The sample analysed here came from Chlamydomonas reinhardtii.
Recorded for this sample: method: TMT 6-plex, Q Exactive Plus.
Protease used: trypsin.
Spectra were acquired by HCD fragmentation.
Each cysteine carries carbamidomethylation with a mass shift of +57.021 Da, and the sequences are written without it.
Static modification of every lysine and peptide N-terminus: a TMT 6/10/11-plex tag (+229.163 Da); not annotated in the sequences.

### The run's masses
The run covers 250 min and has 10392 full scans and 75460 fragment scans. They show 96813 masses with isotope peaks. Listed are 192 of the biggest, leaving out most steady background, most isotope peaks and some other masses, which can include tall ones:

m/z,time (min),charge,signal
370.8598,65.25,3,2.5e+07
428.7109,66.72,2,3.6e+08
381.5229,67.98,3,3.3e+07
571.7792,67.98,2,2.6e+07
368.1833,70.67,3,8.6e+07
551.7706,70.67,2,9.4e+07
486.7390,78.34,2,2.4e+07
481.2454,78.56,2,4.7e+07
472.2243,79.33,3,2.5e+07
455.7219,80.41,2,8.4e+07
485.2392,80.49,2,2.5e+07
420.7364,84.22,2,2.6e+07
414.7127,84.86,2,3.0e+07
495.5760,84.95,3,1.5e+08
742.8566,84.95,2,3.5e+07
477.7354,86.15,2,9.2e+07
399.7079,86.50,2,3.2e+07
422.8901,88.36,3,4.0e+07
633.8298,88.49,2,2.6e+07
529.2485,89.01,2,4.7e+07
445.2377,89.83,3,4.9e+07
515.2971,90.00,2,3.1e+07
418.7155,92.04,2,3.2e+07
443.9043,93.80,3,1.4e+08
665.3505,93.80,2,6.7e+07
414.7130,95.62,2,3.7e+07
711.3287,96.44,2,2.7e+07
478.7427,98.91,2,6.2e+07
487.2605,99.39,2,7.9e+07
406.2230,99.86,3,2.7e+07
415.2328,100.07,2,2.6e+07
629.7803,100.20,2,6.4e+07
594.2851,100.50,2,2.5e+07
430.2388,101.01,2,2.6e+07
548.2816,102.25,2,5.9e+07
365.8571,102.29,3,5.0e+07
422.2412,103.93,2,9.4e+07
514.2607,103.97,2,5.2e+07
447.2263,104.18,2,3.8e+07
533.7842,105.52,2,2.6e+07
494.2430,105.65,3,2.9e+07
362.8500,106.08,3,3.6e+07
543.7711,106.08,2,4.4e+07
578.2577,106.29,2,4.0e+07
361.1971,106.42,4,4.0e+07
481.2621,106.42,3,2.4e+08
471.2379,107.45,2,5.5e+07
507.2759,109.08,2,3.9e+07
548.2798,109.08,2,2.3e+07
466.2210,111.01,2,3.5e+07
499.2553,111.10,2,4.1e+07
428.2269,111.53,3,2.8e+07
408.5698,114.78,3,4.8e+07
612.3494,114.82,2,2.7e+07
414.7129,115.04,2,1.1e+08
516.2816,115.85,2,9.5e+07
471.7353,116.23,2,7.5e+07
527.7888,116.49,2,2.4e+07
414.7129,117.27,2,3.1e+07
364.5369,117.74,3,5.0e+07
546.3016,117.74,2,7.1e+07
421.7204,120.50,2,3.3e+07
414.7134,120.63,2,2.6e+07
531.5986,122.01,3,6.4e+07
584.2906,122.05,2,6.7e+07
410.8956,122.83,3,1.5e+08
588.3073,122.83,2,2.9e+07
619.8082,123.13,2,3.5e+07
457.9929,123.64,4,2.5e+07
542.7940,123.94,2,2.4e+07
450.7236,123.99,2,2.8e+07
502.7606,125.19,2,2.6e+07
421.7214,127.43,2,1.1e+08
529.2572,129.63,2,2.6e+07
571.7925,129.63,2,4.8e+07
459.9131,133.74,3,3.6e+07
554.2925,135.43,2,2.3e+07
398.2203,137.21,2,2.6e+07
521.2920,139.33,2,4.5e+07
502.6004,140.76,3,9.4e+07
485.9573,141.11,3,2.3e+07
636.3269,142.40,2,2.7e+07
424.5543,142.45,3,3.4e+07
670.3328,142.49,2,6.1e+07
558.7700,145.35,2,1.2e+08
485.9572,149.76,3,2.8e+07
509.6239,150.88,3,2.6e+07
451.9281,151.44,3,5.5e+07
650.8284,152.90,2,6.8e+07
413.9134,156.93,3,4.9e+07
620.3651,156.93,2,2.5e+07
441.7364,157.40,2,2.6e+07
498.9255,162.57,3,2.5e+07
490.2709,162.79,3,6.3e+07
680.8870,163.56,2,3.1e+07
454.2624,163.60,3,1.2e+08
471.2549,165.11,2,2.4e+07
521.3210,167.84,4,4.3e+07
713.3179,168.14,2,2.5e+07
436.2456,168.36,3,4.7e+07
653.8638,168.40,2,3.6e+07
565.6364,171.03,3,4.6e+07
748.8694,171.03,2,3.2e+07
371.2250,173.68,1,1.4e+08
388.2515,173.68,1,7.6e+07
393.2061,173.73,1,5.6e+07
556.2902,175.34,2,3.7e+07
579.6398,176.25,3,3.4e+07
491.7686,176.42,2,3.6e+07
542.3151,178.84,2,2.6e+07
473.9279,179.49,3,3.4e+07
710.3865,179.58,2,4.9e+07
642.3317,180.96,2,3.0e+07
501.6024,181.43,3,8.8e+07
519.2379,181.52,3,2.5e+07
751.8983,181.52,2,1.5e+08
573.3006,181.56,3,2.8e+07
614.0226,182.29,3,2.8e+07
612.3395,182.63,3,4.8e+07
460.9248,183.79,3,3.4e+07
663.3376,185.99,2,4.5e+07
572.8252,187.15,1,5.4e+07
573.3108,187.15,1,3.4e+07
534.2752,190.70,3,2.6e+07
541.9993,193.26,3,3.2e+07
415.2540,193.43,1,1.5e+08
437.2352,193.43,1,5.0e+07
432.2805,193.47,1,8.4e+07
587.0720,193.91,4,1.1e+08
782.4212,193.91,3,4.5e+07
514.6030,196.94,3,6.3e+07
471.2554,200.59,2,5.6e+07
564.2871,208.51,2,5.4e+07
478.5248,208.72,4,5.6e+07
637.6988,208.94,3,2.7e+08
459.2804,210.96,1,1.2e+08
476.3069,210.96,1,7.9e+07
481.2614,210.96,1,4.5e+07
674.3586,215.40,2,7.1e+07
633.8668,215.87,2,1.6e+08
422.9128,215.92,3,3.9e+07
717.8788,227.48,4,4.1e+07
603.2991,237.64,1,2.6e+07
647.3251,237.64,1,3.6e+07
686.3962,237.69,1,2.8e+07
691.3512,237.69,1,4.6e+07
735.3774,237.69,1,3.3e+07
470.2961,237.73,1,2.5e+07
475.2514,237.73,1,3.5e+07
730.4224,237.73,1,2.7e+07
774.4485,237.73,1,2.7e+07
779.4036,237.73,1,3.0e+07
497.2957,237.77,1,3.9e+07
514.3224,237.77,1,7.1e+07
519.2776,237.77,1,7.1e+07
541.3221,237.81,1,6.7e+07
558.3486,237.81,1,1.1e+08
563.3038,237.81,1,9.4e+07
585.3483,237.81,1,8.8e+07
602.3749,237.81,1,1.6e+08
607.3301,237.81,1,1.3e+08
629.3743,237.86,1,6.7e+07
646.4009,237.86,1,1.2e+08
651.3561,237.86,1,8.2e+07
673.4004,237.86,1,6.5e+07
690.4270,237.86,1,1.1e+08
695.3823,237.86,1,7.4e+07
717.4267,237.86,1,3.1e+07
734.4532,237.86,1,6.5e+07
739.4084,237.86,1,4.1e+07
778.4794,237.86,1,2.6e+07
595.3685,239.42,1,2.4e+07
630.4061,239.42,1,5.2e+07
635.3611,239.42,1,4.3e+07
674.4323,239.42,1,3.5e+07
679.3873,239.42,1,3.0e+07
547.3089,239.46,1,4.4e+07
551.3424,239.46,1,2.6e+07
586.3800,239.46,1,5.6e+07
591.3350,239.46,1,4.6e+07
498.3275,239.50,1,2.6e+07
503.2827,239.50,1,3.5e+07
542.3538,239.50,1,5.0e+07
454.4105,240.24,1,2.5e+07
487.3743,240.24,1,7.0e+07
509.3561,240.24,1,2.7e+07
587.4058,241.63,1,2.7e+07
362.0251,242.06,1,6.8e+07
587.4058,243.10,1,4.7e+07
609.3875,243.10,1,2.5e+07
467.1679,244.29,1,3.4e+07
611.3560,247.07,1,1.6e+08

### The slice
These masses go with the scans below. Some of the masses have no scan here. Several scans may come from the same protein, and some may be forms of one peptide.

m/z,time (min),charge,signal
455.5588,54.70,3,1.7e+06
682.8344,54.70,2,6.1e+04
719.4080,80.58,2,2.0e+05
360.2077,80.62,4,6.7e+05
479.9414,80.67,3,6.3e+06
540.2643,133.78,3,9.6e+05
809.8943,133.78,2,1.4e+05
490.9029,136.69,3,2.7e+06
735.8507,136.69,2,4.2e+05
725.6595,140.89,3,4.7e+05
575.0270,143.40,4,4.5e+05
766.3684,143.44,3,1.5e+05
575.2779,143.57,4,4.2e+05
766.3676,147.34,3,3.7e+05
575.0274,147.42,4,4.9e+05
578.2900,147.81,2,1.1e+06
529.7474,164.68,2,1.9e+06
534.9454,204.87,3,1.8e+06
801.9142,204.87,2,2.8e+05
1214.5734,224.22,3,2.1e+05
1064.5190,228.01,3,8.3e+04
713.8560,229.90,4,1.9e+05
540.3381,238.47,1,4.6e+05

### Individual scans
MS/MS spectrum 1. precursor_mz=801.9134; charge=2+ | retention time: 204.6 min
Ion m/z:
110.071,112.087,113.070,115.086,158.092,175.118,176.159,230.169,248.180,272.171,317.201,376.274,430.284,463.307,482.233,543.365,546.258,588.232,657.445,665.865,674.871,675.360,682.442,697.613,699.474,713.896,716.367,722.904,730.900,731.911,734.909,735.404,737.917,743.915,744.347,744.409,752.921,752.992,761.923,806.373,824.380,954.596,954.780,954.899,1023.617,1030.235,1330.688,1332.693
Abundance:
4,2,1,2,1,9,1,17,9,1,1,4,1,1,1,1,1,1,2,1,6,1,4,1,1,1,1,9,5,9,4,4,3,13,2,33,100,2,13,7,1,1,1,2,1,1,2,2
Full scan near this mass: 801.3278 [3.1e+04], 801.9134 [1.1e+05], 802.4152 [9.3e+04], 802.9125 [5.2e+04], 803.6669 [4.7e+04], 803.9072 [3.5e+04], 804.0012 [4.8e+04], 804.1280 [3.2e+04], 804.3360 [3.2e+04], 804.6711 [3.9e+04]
Sequences that fit: {"SLLRPSAS(ph)YGSR": "85%", "SLLRPS(ph)ASYGSR": "10%"}
Too few site-determining ions to place the modification firmly.
From: EF-hand domain-containing protein (CHLRE_16g652400v5, A0A2K3CSY2)
Peak labels, assuming the first: 752.921 precursor-H3PO4^2; 230.169 cleaved tag; 175.118 y1; 806.373 y8-H3PO4; 682.442 b4-NH3; 112.087 imm. R-NH3; 1023.617 b8-H3PO4; 317.201 b1; 430.284 b2; 665.865 b11-H3PO4^2; 543.365 b3; 699.474 b4; 158.092 y1-NH3; 482.233 y4; 954.596 b7

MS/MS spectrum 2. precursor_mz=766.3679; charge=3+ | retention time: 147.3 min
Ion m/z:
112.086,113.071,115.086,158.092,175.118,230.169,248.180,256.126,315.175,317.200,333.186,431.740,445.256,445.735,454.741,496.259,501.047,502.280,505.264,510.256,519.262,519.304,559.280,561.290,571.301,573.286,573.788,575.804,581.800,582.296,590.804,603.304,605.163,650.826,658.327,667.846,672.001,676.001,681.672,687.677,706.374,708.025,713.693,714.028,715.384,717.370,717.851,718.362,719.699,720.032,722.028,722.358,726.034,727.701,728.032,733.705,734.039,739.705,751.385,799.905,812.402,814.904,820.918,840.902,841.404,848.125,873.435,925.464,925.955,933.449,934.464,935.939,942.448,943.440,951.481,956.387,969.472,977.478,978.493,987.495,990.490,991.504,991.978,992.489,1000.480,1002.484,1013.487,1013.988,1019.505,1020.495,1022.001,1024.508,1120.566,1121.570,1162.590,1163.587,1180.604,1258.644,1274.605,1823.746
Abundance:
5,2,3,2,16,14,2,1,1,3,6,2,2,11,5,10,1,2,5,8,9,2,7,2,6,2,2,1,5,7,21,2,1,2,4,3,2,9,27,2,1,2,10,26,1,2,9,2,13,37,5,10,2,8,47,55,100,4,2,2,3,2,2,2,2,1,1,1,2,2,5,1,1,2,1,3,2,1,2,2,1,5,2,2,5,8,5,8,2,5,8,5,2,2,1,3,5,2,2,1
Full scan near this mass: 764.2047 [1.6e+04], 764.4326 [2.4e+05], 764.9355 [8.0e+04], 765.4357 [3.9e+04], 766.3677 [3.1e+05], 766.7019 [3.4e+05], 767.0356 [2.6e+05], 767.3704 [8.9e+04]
Sequences that fit: {"SGAGS(ph)YREPPSPSRPESAR": "98%"}
From: EF-hand domain-containing protein (CHLRE_16g652400v5, A0A2K3CSY2)
Peak labels: 734.039 precursor-H3PO4^3 M+1; 733.705 precursor-H3PO4^3; 590.804 y11^2; 175.118 y1; 230.169 cleaved tag; 445.735 b7-H3PO4^2; 510.256 b8-H3PO4^2; 582.296 y11-NH3^2; 559.280 y5; 333.186 y3; 571.301 b5-H3PO4; 1180.604 y11; 581.800 y11-H2O^2; 112.086 imm. R-NH3; 317.200 b1; 158.092 y1-NH3; 445.256 b3; 502.280 b4; 969.472 y9-NH3; 820.918 b14-H3PO4^2; 814.904 y14^2; 650.826 b11-H3PO4^2; 1019.505 b8-H3PO4; 1162.590 y11-H2O; 977.478 b17-H3PO4^2; 715.384 y6; 315.175 y3-H2O

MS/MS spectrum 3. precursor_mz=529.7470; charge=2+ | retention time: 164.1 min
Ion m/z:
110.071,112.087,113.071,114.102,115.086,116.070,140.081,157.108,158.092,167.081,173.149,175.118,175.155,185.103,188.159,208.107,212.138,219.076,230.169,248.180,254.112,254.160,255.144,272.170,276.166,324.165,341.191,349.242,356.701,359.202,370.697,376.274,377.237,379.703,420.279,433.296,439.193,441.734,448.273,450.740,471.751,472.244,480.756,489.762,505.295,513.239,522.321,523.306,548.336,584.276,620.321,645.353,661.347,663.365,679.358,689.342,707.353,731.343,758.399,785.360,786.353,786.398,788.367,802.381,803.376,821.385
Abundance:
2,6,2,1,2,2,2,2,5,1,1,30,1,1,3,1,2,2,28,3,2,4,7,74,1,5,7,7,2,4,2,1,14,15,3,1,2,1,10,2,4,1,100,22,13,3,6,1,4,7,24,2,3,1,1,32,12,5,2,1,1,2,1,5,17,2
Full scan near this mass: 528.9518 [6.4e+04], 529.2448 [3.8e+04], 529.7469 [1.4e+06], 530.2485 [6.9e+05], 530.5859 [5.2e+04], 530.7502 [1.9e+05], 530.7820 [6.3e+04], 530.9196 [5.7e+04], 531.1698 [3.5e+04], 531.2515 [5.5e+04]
Sequences that fit: {"FAGDS(ph)PR": "90%"}
From: EF-hand domain-containing protein (CHLRE_16g652400v5, A0A2K3CSY2)
Peak labels: 480.756 precursor-H3PO4^2; 272.170 y2; 689.342 b5-H3PO4; 175.118 y1; 230.169 cleaved tag; 620.321 b4; 377.237 b1; 505.295 b3; 448.273 b2; 584.276 y6-H3PO4; 255.144 y2-NH3; 349.242 a1; 341.191 y3-H3PO4; 112.087 imm. R-NH3; 158.092 y1-NH3; 254.160 y2-H2O; 420.279 a2; 513.239 y5-H3PO4; 786.398 b6-H3PO4; 157.108 y1-H2O

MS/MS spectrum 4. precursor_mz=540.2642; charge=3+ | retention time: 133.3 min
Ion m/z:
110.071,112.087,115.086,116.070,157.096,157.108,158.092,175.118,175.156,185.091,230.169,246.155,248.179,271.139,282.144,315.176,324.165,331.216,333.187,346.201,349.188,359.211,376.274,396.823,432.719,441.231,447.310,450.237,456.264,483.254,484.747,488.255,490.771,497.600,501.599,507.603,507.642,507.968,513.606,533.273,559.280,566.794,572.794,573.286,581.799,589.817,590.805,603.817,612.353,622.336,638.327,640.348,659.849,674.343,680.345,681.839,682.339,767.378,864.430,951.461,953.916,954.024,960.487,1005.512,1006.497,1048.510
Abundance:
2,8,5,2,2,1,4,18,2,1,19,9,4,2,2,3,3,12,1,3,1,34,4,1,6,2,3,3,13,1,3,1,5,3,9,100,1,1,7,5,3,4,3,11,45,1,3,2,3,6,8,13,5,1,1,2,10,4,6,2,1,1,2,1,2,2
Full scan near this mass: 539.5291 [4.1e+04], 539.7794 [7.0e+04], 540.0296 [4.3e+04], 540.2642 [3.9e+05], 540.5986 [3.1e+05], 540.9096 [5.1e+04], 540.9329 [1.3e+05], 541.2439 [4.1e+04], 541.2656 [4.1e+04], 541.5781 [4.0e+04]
Sequences that fit: {"EPPSPS(ph)RPESAR": "50%", "EPPSPSRPES(ph)AR": "40%", "EPPS(ph)PSRPESAR": "10%"}
Too few site-determining ions to place the modification firmly.
From: EF-hand domain-containing protein (CHLRE_16g652400v5, A0A2K3CSY2)
Peak labels, assuming the first: 507.603 precursor-H3PO4^3; 581.799 y11-H3PO4^2; 359.211 b1; 230.169 cleaved tag; 175.118 y1; 640.348 b4; 456.264 b2; 331.216 a1; 246.155 y2; 112.087 imm. R-NH3; 638.327 b10-H3PO4^2; 622.336 b4-H2O; 533.273 y10-H3PO4^2; 158.092 y1-NH3; 612.353 a4; 315.176 y3-H2O; 484.747 y9-H3PO4^2; 559.280 y5; 282.144 internal PPS; 441.231 y8-H3PO4^2; 157.096 internal PS-CO; 271.139 y5-H2O^2; 349.188 y6-H2O^2; 157.108 y1-H2O; 333.187 y3; 185.091 internal PS

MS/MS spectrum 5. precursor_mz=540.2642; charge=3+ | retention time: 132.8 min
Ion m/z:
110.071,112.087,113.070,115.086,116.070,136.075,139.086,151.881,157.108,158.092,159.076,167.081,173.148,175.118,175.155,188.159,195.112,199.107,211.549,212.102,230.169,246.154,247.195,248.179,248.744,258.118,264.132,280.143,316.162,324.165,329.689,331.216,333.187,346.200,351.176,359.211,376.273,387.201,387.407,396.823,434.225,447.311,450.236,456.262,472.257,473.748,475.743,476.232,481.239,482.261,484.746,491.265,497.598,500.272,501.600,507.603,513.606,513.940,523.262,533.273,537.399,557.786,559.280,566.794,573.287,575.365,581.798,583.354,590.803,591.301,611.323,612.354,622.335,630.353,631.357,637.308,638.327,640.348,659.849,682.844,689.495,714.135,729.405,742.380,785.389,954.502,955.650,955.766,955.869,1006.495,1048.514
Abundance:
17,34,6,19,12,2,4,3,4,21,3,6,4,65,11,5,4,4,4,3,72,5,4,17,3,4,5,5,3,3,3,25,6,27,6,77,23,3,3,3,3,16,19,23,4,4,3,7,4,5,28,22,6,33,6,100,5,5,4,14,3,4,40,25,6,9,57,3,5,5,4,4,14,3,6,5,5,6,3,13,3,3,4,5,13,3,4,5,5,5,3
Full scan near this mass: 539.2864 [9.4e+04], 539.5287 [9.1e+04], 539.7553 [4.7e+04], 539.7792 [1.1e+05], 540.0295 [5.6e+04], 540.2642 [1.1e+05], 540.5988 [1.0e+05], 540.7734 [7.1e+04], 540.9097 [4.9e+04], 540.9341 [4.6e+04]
Relative to scan 2, this peptide measures about 678.31 Da lighter. Shared peaks include scan 2's y1, y3 and y5.
Sequences that fit: {"EPPS(ph)PSRPESAR": "95%", "EPPSPS(ph)RPESAR": "5%"}
Too few site-determining ions to place the modification firmly.
From: EF-hand domain-containing protein (CHLRE_16g652400v5, A0A2K3CSY2)
Peak labels, assuming the first: 507.603 precursor-H3PO4^3; 359.211 b1; 230.169 cleaved tag; 175.118 y1; 581.798 y11-H3PO4^2; 559.280 y5; 112.087 imm. R-NH3; 484.746 y9-H3PO4^2; 331.216 a1; 456.262 b2; 158.092 y1-NH3; 450.236 y8^2; 622.335 b4-H3PO4; 533.273 y10-H3PO4^2; 785.389 y7-NH3; 333.187 y3; 280.143 y5^2; 246.154 y2; 638.327 b10-H3PO4^2; 157.108 y1-H2O; 195.112 internal PP; 316.162 y3-NH3; 159.076 internal SA

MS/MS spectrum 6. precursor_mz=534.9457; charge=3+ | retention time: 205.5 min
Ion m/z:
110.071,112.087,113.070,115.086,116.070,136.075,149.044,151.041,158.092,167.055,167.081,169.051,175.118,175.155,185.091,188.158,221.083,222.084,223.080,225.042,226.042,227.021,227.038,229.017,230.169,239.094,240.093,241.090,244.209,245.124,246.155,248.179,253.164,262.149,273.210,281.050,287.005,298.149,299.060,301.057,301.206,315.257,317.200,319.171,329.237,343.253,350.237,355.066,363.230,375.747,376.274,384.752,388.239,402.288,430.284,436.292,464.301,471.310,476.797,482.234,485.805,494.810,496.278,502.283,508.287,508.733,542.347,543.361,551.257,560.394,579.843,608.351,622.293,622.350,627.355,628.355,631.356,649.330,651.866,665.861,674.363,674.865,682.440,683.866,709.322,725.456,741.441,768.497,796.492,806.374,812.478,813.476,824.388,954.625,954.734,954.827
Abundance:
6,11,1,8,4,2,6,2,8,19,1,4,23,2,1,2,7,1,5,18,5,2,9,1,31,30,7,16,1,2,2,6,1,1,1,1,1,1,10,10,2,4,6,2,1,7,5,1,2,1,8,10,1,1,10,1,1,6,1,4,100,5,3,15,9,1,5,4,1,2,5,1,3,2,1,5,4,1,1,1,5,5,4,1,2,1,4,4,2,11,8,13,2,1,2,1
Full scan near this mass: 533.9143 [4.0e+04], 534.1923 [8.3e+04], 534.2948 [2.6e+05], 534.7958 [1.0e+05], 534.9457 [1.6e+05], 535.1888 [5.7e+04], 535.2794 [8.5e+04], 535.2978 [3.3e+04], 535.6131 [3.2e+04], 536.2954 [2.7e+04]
The same neutral mass as scan 1, at another charge. The peaks in common include that scan's b1, b2, b3, y1 and y4.
Sequences that fit: {"SLLRPSAS(ph)YGSR": "90%", "SLLRPS(ph)ASYGSR": "10%"}
Too few site-determining ions to place the modification firmly.
From: EF-hand domain-containing protein (CHLRE_16g652400v5, A0A2K3CSY2)
Peak labels, assuming the first: 230.169 cleaved tag; 175.118 y1; 502.283 precursor-H3PO4^3; 806.374 y8-H3PO4; 112.087 imm. R-NH3; 430.284 b2; 158.092 y1-NH3; 317.200 b1; 350.237 b4^2; 682.440 b4-NH3; 543.361 b3; 482.234 y4; 622.293 y6-H3PO4; 319.171 y3; 245.124 y2-NH3; 136.075 imm. Y; 709.322 y7-H3PO4; 622.350 b10-H3PO4^2; 551.257 y5-H3PO4; 402.288 a2; 262.149 y2; 665.861 b11-H3PO4^2

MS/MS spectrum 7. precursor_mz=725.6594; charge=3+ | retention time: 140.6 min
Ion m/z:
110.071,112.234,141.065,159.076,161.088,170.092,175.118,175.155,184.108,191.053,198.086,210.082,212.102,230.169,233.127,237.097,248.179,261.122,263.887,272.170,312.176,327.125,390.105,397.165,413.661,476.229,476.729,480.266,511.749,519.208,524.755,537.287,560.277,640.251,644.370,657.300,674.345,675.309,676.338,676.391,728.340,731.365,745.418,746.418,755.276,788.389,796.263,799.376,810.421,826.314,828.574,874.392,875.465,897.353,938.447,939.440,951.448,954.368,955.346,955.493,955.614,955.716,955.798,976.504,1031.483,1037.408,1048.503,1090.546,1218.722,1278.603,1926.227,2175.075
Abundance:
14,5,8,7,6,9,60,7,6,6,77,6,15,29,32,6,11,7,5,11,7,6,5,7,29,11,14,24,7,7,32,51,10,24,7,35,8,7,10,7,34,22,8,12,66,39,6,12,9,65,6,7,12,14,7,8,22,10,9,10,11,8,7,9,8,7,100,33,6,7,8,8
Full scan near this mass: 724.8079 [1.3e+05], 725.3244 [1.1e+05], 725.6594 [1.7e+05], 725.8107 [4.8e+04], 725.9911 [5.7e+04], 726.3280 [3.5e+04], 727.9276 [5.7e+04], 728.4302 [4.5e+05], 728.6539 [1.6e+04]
Sequences that fit: {"S(ph)GADDAAGTAPYGGHGPAHR at M+1": "99%"}
From: EF-hand domain-containing protein (CHLRE_16g652400v5, A0A2K3CSY2)
Peak labels: 1048.503 y10; 755.276 b5; 826.314 b6; 175.118 y1; 537.287 y5; 788.389 y8; 657.300 b5-H3PO4; 728.340 b6-H3PO4; 233.127 internal PY-CO; 524.755 y10^2; 230.169 cleaved tag; 480.266 y4; 640.251 b4; 951.448 y9; 731.365 y7; 110.071 imm. H; 476.729 y9^2 M+1; 897.353 b7; 799.376 b7-H3PO4; 476.229 y9^2; 560.277 y11^2; 954.368 b8; 1031.483 y10-NH3; 674.345 y6; 141.065 internal GT-H2O; 312.176 y2; 1037.408 b9-H2O; 159.076 internal GT; 261.122 internal PY; 397.165 b1

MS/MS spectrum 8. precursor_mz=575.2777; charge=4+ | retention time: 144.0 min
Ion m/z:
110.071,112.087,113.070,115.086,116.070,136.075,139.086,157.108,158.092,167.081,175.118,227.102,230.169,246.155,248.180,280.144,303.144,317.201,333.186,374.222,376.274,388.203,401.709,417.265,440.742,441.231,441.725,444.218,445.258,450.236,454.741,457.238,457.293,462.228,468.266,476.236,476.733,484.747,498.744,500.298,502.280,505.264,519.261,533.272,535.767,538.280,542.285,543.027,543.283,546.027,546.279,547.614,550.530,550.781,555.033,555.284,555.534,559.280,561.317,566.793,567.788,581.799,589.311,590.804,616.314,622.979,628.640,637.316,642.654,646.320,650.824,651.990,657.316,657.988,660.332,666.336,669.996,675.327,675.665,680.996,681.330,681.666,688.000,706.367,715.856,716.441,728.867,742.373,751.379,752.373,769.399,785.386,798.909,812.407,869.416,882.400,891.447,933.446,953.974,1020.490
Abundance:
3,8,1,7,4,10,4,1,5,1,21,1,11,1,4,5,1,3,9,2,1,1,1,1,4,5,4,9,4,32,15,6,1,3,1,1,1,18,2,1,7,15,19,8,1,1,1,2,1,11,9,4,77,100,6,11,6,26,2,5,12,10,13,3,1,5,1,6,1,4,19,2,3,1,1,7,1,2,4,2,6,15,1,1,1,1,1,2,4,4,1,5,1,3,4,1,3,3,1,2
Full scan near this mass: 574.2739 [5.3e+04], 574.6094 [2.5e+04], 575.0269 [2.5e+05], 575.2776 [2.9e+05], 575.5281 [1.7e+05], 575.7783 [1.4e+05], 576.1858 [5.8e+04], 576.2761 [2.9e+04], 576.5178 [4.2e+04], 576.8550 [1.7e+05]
Sequences that fit: {"SGAGSYREPPS(ph)PSRPESAR at M+1": "99%"}
From: EF-hand domain-containing protein (CHLRE_16g652400v5, A0A2K3CSY2)
Peak labels: 550.781 precursor-H3PO4^4 M+1; 550.530 precursor-H3PO4^4; 450.236 y8^2; 559.280 y5; 175.118 y1; 519.261 b8^2; 650.824 b11-H3PO4^2; 484.747 y9-H3PO4^2; 454.741 b7^2; 589.311 b5; 567.788 b9^2; 230.169 cleaved tag; 581.799 y11-H3PO4^2; 136.075 imm. Y; 444.218 y4-H2O; 333.186 y3; 112.087 imm. R-NH3; 533.272 y10-H3PO4^2; 502.280 b4; 158.092 y1-NH3; 785.386 y7-NH3; 280.144 y5^2; 441.231 y8-H2O^2; 752.373 b6; 646.320 y12-H3PO4^2; 445.258 b3; 441.725 y8-NH3^2; 891.447 b7-NH3; 462.228 y4; 317.201 b1; 1020.490 b8-NH3; 374.222 b2; 561.317 a5; 227.102 internal EP; 417.265 a3; 157.108 y1-H2O; 246.155 y2; 616.314 b10^2; 401.709 y7^2

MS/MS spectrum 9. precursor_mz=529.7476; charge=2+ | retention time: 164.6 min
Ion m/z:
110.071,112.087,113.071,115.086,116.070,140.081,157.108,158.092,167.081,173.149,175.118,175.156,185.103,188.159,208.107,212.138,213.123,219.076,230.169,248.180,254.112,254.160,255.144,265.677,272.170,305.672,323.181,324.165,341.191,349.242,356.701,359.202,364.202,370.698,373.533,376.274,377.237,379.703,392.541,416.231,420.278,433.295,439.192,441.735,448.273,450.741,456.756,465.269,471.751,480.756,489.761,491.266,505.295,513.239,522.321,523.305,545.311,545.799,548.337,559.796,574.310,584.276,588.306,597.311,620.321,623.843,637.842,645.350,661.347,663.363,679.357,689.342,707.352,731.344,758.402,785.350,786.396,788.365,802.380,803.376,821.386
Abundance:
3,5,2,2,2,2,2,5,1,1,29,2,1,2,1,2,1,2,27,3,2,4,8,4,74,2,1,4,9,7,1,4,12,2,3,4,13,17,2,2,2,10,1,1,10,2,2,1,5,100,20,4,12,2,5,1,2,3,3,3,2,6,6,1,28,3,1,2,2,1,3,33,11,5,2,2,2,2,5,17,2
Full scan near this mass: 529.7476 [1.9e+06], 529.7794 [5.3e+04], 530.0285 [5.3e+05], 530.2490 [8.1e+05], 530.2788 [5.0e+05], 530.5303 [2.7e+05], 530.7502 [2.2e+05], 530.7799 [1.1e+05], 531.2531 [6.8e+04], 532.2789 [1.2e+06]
The same precursor as scan 3. Recurring here: that scan's b1, b2, b3, b4, y1 and y2.
Sequences that fit: {"FAGDS(ph)PR": "85%"}
From: EF-hand domain-containing protein (CHLRE_16g652400v5, A0A2K3CSY2)
Peak labels: 480.756 precursor-H3PO4^2; 272.170 y2; 689.342 b5-H3PO4; 175.118 y1; 620.321 b4; 230.169 cleaved tag; 377.237 b1; 505.295 b3; 448.273 b2; 341.191 y3-H3PO4; 255.144 y2-NH3; 349.242 a1; 584.276 y6-H3PO4; 158.092 y1-NH3; 112.087 imm. R-NH3; 254.160 y2-H2O; 420.278 a2; 513.239 y5-H3PO4; 157.108 y1-H2O; 786.396 b6-H3PO4

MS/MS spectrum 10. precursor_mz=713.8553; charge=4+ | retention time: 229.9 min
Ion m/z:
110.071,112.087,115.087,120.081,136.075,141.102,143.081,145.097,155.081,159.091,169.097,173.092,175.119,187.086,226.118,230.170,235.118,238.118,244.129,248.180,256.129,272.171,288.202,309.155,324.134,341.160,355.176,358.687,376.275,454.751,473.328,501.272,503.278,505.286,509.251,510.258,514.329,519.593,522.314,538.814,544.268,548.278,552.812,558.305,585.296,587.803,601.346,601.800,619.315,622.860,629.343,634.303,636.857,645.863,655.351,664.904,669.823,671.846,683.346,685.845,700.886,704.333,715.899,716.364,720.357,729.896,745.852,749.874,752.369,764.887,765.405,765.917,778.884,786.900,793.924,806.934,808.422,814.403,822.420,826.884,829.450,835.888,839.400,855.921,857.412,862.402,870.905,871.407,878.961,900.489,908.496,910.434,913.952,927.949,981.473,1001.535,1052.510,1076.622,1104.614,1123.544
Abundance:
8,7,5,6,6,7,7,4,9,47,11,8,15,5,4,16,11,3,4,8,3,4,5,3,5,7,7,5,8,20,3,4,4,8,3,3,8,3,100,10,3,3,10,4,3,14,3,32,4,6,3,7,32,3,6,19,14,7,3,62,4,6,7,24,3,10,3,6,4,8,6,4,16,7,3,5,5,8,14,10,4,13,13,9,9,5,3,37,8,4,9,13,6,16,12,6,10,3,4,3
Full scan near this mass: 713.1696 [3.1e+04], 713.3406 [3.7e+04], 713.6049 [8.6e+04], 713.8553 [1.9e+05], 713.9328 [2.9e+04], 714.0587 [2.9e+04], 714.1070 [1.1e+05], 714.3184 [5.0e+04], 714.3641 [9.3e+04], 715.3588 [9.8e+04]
Sequences that fit: {"QRPPMS(ph)PVPAWATAAAASDDPHLR at M+1": "99%"}
From: EF-hand domain-containing protein (CHLRE_16g652400v5, A0A2K3CSY2)
Peak labels: 522.314 y4; 685.845 b10^2; 159.091 imm. W; 601.800 b8^2; 636.857 b10-H3PO4^2; 454.751 b6-H3PO4^2; 230.170 cleaved tag; 778.884 b11^2; 175.119 y1; 910.434 y8; 839.400 y7; 981.473 y9; 169.097 internal PA; 235.118 internal PH; 552.812 b8-H3PO4^2; 729.896 b11-H3PO4^2; 1052.510 y10; 908.496 b6-H3PO4; 855.921 b13-H2O^2; 155.081 internal AT-H2O; 814.403 b12^2; 514.329 b2; 173.092 internal AT; 110.071 imm. H; 505.286 y4-NH3; 112.087 imm. R-NH3; 141.102 internal PA-CO; 143.081 internal AA; 355.176 internal PAW; 1001.535 b18-H3PO4^2; 115.087 internal AA-CO; 288.202 y2; 226.118 internal ATA-H2O; 145.097 internal AT-CO; 752.369 y6; 1104.614 b8-H3PO4; 244.129 internal ATA; 503.278 b7-H3PO4^2; 1123.544 y11

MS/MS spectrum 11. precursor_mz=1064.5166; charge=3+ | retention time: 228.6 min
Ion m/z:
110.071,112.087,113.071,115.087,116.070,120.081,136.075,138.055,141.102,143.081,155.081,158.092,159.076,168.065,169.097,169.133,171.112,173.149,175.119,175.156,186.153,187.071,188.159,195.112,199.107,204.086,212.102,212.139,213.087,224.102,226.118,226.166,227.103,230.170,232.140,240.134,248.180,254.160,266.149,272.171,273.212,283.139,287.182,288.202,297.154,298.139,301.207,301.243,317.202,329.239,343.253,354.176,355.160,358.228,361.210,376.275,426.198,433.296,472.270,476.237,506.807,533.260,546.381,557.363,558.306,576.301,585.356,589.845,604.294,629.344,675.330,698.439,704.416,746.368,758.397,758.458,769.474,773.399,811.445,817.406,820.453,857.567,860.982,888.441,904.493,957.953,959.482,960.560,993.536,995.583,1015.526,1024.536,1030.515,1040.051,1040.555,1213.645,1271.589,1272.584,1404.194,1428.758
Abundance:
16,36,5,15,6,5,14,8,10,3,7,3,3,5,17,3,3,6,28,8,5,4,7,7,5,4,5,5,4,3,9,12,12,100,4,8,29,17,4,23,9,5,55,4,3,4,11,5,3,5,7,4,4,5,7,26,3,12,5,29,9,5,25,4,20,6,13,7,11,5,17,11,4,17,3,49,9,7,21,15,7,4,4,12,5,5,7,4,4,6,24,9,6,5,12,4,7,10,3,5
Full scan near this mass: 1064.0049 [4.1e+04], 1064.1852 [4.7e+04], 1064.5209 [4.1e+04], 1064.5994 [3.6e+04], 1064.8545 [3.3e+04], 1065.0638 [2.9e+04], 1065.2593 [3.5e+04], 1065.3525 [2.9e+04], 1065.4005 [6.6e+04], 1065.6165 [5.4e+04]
Sequences that fit: {"AGGGLLASRPS(ph)GSIADVSVGDGGAGTGGGGGDPR": "75%", "AGGGLLASRPSGS(ph)IADVSVGDGGAGTGGGGGDPR": "10%"}
Too few site-determining ions to place the modification firmly.
From: EF-hand domain-containing protein (CHLRE_16g652400v5, A0A2K3CSY2)
Peak labels, assuming the first: 230.170 cleaved tag; 112.087 imm. R-NH3; 175.119 y1; 272.171 y2; 811.445 b16-H3PO4^2; 254.160 y2-H2O; 585.356 b5; 698.439 b6; 301.207 b1; 273.212 a1; 769.474 b7; 506.807 b9^2; 589.845 b11-H3PO4^2; 995.583 b9-NH3; 358.228 b2; 1040.051 b21-H3PO4^2; 904.493 b18-H3PO4^2; 472.270 b4; 860.982 b17-H3PO4^2; 557.363 a5; 758.397 b14-H2O^2; 158.092 y1-NH3

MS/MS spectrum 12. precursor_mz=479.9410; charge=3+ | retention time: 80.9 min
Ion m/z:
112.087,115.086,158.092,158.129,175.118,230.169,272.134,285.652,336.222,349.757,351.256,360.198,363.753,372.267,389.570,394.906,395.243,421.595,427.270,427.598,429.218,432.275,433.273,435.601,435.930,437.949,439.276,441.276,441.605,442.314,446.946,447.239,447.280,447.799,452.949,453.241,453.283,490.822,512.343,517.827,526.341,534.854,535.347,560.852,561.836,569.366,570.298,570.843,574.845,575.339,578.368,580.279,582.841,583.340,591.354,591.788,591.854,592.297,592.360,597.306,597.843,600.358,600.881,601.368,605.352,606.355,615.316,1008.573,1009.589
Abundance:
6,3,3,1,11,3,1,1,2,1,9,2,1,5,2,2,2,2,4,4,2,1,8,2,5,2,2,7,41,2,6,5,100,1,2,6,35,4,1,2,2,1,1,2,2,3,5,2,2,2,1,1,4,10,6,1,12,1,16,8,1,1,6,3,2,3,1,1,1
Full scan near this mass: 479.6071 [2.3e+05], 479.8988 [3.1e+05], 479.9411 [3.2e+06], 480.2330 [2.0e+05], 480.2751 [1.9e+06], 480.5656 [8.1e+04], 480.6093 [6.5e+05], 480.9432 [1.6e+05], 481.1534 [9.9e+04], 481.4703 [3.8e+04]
Sequences that fit: {"KRPAS(ph)ANR": "99%"}
From: EF-hand domain-containing protein (CHLRE_16g652400v5, A0A2K3CSY2)
Peak labels: 447.280 precursor-H3PO4^3; 175.118 y1; 597.306 y6-H3PO4; 112.087 imm. R-NH3; 372.267 b2^2; 490.822 b5-H3PO4^2; 230.169 cleaved tag; 158.092 y1-NH3; 360.198 y3; 575.339 b6^2; 526.341 b6-H3PO4^2; 429.218 y4-H3PO4; 272.134 y2-NH3; 363.753 b2-NH3^2; 447.799 b4-NH3^2

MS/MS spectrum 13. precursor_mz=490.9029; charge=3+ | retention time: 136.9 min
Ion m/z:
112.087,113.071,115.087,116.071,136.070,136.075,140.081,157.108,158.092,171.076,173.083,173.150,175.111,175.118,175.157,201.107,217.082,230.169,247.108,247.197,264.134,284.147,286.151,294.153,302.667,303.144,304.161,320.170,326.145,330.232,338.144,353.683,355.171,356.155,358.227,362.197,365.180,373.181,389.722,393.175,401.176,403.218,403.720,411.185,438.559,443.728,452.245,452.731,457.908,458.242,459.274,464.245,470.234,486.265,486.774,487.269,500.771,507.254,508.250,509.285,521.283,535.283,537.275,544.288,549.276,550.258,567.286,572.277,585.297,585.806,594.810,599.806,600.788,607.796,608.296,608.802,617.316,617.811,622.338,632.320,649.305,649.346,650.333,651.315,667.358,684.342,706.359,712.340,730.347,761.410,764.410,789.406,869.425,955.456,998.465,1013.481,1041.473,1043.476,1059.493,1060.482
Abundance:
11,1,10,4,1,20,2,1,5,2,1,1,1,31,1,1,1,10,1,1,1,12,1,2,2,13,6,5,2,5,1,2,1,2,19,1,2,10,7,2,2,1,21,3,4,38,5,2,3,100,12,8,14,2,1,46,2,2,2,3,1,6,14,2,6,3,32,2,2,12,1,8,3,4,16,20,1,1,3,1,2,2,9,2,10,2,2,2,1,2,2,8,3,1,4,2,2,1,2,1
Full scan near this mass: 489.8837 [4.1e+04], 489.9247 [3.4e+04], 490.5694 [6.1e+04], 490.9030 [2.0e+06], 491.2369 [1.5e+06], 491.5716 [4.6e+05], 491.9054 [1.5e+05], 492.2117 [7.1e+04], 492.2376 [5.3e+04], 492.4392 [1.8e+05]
Sequences that fit: {"QEYRPPS(ph)ER": "99%"}
From: EF-hand domain-containing protein (CHLRE_16g652400v5, A0A2K3CSY2)
Peak labels: 458.242 precursor-H3PO4^3; 487.269 b2; 443.728 b5-NH3^2; 567.286 y5-H3PO4; 175.118 y1; 403.720 b4^2; 136.075 imm. Y; 358.227 b1; 470.234 y4-H3PO4; 284.147 y5-H3PO4^2; 459.274 a2; 112.087 imm. R-NH3; 373.181 y3-H3PO4; 230.169 cleaved tag; 650.333 b3; 599.806 b8-H3PO4^2; 789.406 b4-NH3; 535.283 b7-H3PO4^2; 304.161 y2; 158.092 y1-NH3; 320.170 internal YR; 330.232 a1; 452.245 b5^2; 411.185 y6^2; 622.338 a3; 508.250 y8-H3PO4^2; 500.771 b6^2; 157.108 y1-H2O; 286.151 y2-H2O; 632.320 b3-H2O; 362.197 y6-H3PO4^2

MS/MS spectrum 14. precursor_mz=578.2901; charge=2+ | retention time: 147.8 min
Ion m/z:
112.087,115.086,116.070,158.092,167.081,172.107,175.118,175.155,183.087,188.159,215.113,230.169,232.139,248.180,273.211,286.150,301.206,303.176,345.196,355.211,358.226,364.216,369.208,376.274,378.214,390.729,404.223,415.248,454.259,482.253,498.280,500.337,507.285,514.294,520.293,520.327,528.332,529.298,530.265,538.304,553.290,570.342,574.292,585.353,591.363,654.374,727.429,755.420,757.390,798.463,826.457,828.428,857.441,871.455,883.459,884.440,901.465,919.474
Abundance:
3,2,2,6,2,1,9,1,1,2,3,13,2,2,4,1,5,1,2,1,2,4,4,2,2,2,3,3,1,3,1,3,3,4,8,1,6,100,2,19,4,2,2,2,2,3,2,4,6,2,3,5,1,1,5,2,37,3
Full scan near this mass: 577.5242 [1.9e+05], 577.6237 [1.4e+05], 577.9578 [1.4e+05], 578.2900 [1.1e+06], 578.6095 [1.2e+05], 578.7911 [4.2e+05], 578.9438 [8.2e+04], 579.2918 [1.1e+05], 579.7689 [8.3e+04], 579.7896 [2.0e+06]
Sequences that fit: {"AGGLGS(ph)TAGR": "98%"}
From: EF-hand domain-containing protein (CHLRE_16g652400v5, A0A2K3CSY2)
Peak labels: 529.298 precursor-H3PO4^2; 230.169 cleaved tag; 175.118 y1; 757.390 y9-H3PO4; 158.092 y1-NH3; 528.332 b4; 301.206 b1; 273.211 a1; 755.420 b7-H3PO4; 415.248 b3; 826.457 b8-H3PO4; 654.374 b6-H3PO4; 112.087 imm. R-NH3; 404.223 y4; 500.337 a4; 215.113 y2-NH3; 585.353 b5; 232.139 y2; 358.226 b2; 530.265 y6-H3PO4; 303.176 y3; 286.150 y3-NH3

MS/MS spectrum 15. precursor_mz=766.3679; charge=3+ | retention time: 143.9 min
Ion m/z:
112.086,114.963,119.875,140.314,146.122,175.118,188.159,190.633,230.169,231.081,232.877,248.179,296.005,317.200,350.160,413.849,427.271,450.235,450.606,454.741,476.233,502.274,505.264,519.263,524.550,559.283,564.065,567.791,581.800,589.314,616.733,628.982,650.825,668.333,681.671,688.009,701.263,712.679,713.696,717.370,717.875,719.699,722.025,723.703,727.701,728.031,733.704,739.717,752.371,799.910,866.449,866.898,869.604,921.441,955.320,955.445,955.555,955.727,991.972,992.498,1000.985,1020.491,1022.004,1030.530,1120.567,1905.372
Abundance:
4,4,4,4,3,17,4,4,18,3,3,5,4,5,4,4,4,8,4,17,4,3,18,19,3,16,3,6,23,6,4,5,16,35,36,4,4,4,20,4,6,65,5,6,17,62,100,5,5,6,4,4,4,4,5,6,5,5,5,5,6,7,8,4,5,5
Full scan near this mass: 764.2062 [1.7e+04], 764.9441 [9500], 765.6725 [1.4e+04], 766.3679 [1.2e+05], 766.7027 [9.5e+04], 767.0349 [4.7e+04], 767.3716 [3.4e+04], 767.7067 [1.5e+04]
Same precursor as scan 2, but 3 min earlier. A modification may sit on another residue here, which would move the fragments between the two sites. The peaks in common include scan 2's b1, b4, y1 and y5.
Sequences that fit: {"SGAGSYREPPS(ph)PSRPESAR": "98%"}
From: EF-hand domain-containing protein (CHLRE_16g652400v5, A0A2K3CSY2)
Peak labels: 733.704 precursor-H3PO4^3; 581.800 y11-H3PO4^2; 519.263 b8^2; 230.169 cleaved tag; 454.741 b7^2; 175.118 y1; 559.283 y5; 650.825 b11-H3PO4^2; 450.235 y8^2; 1020.491 b8-NH3; 589.314 b5; 567.791 b9^2; 752.371 b6; 317.200 b1; 112.086 imm. R-NH3; 502.274 b4

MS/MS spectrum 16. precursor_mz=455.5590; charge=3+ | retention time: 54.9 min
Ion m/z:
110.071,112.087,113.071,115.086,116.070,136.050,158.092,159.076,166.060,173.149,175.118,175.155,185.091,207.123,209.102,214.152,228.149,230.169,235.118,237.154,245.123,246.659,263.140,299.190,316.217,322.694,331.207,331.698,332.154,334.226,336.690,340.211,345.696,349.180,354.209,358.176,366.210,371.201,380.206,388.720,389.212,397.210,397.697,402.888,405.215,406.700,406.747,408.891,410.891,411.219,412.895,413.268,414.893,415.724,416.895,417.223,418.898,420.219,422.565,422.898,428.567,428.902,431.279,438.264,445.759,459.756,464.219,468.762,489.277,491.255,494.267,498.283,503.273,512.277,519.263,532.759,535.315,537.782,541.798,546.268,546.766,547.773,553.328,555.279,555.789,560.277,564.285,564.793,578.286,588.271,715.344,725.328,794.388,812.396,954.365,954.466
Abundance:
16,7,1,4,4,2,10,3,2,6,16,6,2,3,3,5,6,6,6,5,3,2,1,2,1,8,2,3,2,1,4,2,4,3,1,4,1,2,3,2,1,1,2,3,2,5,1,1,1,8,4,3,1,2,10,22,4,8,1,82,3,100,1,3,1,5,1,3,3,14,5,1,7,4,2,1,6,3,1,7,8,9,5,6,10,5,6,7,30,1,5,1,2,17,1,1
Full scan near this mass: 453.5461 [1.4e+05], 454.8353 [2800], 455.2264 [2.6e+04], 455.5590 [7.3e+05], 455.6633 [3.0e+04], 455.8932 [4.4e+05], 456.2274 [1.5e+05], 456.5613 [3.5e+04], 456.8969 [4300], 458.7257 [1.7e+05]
Sequences that fit: {"S(ph)RPHSAASSR": "99%"}
From: EF-hand domain-containing protein (CHLRE_16g652400v5, A0A2K3CSY2)
Peak labels: 422.898 precursor-H3PO4^3; 578.286 y6; 812.396 y8; 110.071 imm. H; 175.118 y1; 491.255 y5; 158.092 y1-NH3; 420.219 y4; 112.087 imm. R-NH3; 503.273 b8-H3PO4^2; 228.149 b2-H3PO4^2; 230.169 cleaved tag; 459.756 b7-H3PO4^2; 715.344 y7; 560.277 y6-H2O; 406.700 y8^2; 358.176 y7^2; 245.123 y2-NH3; 349.180 y3; 388.720 b5-H3PO4^2; 794.388 y8-H2O; 332.154 y3-NH3; 397.697 y8-H2O^2; 464.219 b6-H2O^2

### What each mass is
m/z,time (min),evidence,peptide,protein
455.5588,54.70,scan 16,S(ph)RPHSAASSR,EF-hand domain-containing protein (A0A2K3CSY2)
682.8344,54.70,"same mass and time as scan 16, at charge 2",S(ph)RPHSAASSR,EF-hand domain-containing protein (A0A2K3CSY2)
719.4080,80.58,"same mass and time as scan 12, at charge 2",KRPAS(ph)ANR,EF-hand domain-containing protein (A0A2K3CSY2)
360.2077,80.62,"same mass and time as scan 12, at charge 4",KRPAS(ph)ANR,EF-hand domain-containing protein (A0A2K3CSY2)
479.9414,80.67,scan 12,KRPAS(ph)ANR,EF-hand domain-containing protein (A0A2K3CSY2)
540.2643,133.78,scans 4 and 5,EPPS(ph)PSRPESAR (site uncertain),EF-hand domain-containing protein (A0A2K3CSY2)
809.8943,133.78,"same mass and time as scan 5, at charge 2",EPPS(ph)PSRPESAR (site uncertain),EF-hand domain-containing protein (A0A2K3CSY2)
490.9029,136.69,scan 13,QEYRPPS(ph)ER,EF-hand domain-containing protein (A0A2K3CSY2)
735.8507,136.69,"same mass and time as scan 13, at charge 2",QEYRPPS(ph)ER,EF-hand domain-containing protein (A0A2K3CSY2)
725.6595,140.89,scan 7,S(ph)GADDAAGTAPYGGHGPAHR at M+1,EF-hand domain-containing protein (A0A2K3CSY2)
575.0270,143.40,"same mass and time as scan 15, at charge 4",SGAGSYREPPS(ph)PSRPESAR,EF-hand domain-containing protein (A0A2K3CSY2)
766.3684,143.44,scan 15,SGAGSYREPPS(ph)PSRPESAR,EF-hand domain-containing protein (A0A2K3CSY2)
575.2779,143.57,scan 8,SGAGSYREPPS(ph)PSRPESAR at M+1,EF-hand domain-containing protein (A0A2K3CSY2)
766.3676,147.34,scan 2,SGAGS(ph)YREPPSPSRPESAR,EF-hand domain-containing protein (A0A2K3CSY2)
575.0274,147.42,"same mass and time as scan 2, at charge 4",SGAGS(ph)YREPPSPSRPESAR,EF-hand domain-containing protein (A0A2K3CSY2)
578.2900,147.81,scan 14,AGGLGS(ph)TAGR,EF-hand domain-containing protein (A0A2K3CSY2)
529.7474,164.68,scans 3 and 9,FAGDS(ph)PR,EF-hand domain-containing protein (A0A2K3CSY2)
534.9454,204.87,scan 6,SLLRPSAS(ph)YGSR (site uncertain),EF-hand domain-containing protein (A0A2K3CSY2)
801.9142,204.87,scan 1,SLLRPSAS(ph)YGSR (site uncertain),EF-hand domain-containing protein (A0A2K3CSY2)
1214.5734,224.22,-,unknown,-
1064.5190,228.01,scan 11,AGGGLLASRPS(ph)GSIADVSVGDGGAGTGGGGGDPR (site uncertain),EF-hand domain-containing protein (A0A2K3CSY2)
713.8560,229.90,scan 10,QRPPMS(ph)PVPAWATAAAASDDPHLR at M+1,EF-hand domain-containing protein (A0A2K3CSY2)
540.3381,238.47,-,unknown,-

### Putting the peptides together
- Scans 1, 2, 3, 4, 5, 6, 7, 8, 9, 10, 11, 12, 13, 14, 15 and 16: 11 peptides of EF-hand domain-containing protein (CHLRE_16g652400v5, A0A2K3CSY2). These scans cover residues 1721-1727, 1735-1754, 2424-2431, 2460-2488, 2495-2504, 2557-2580, 2636-2669 and 2674-2694 of its 2863 residues.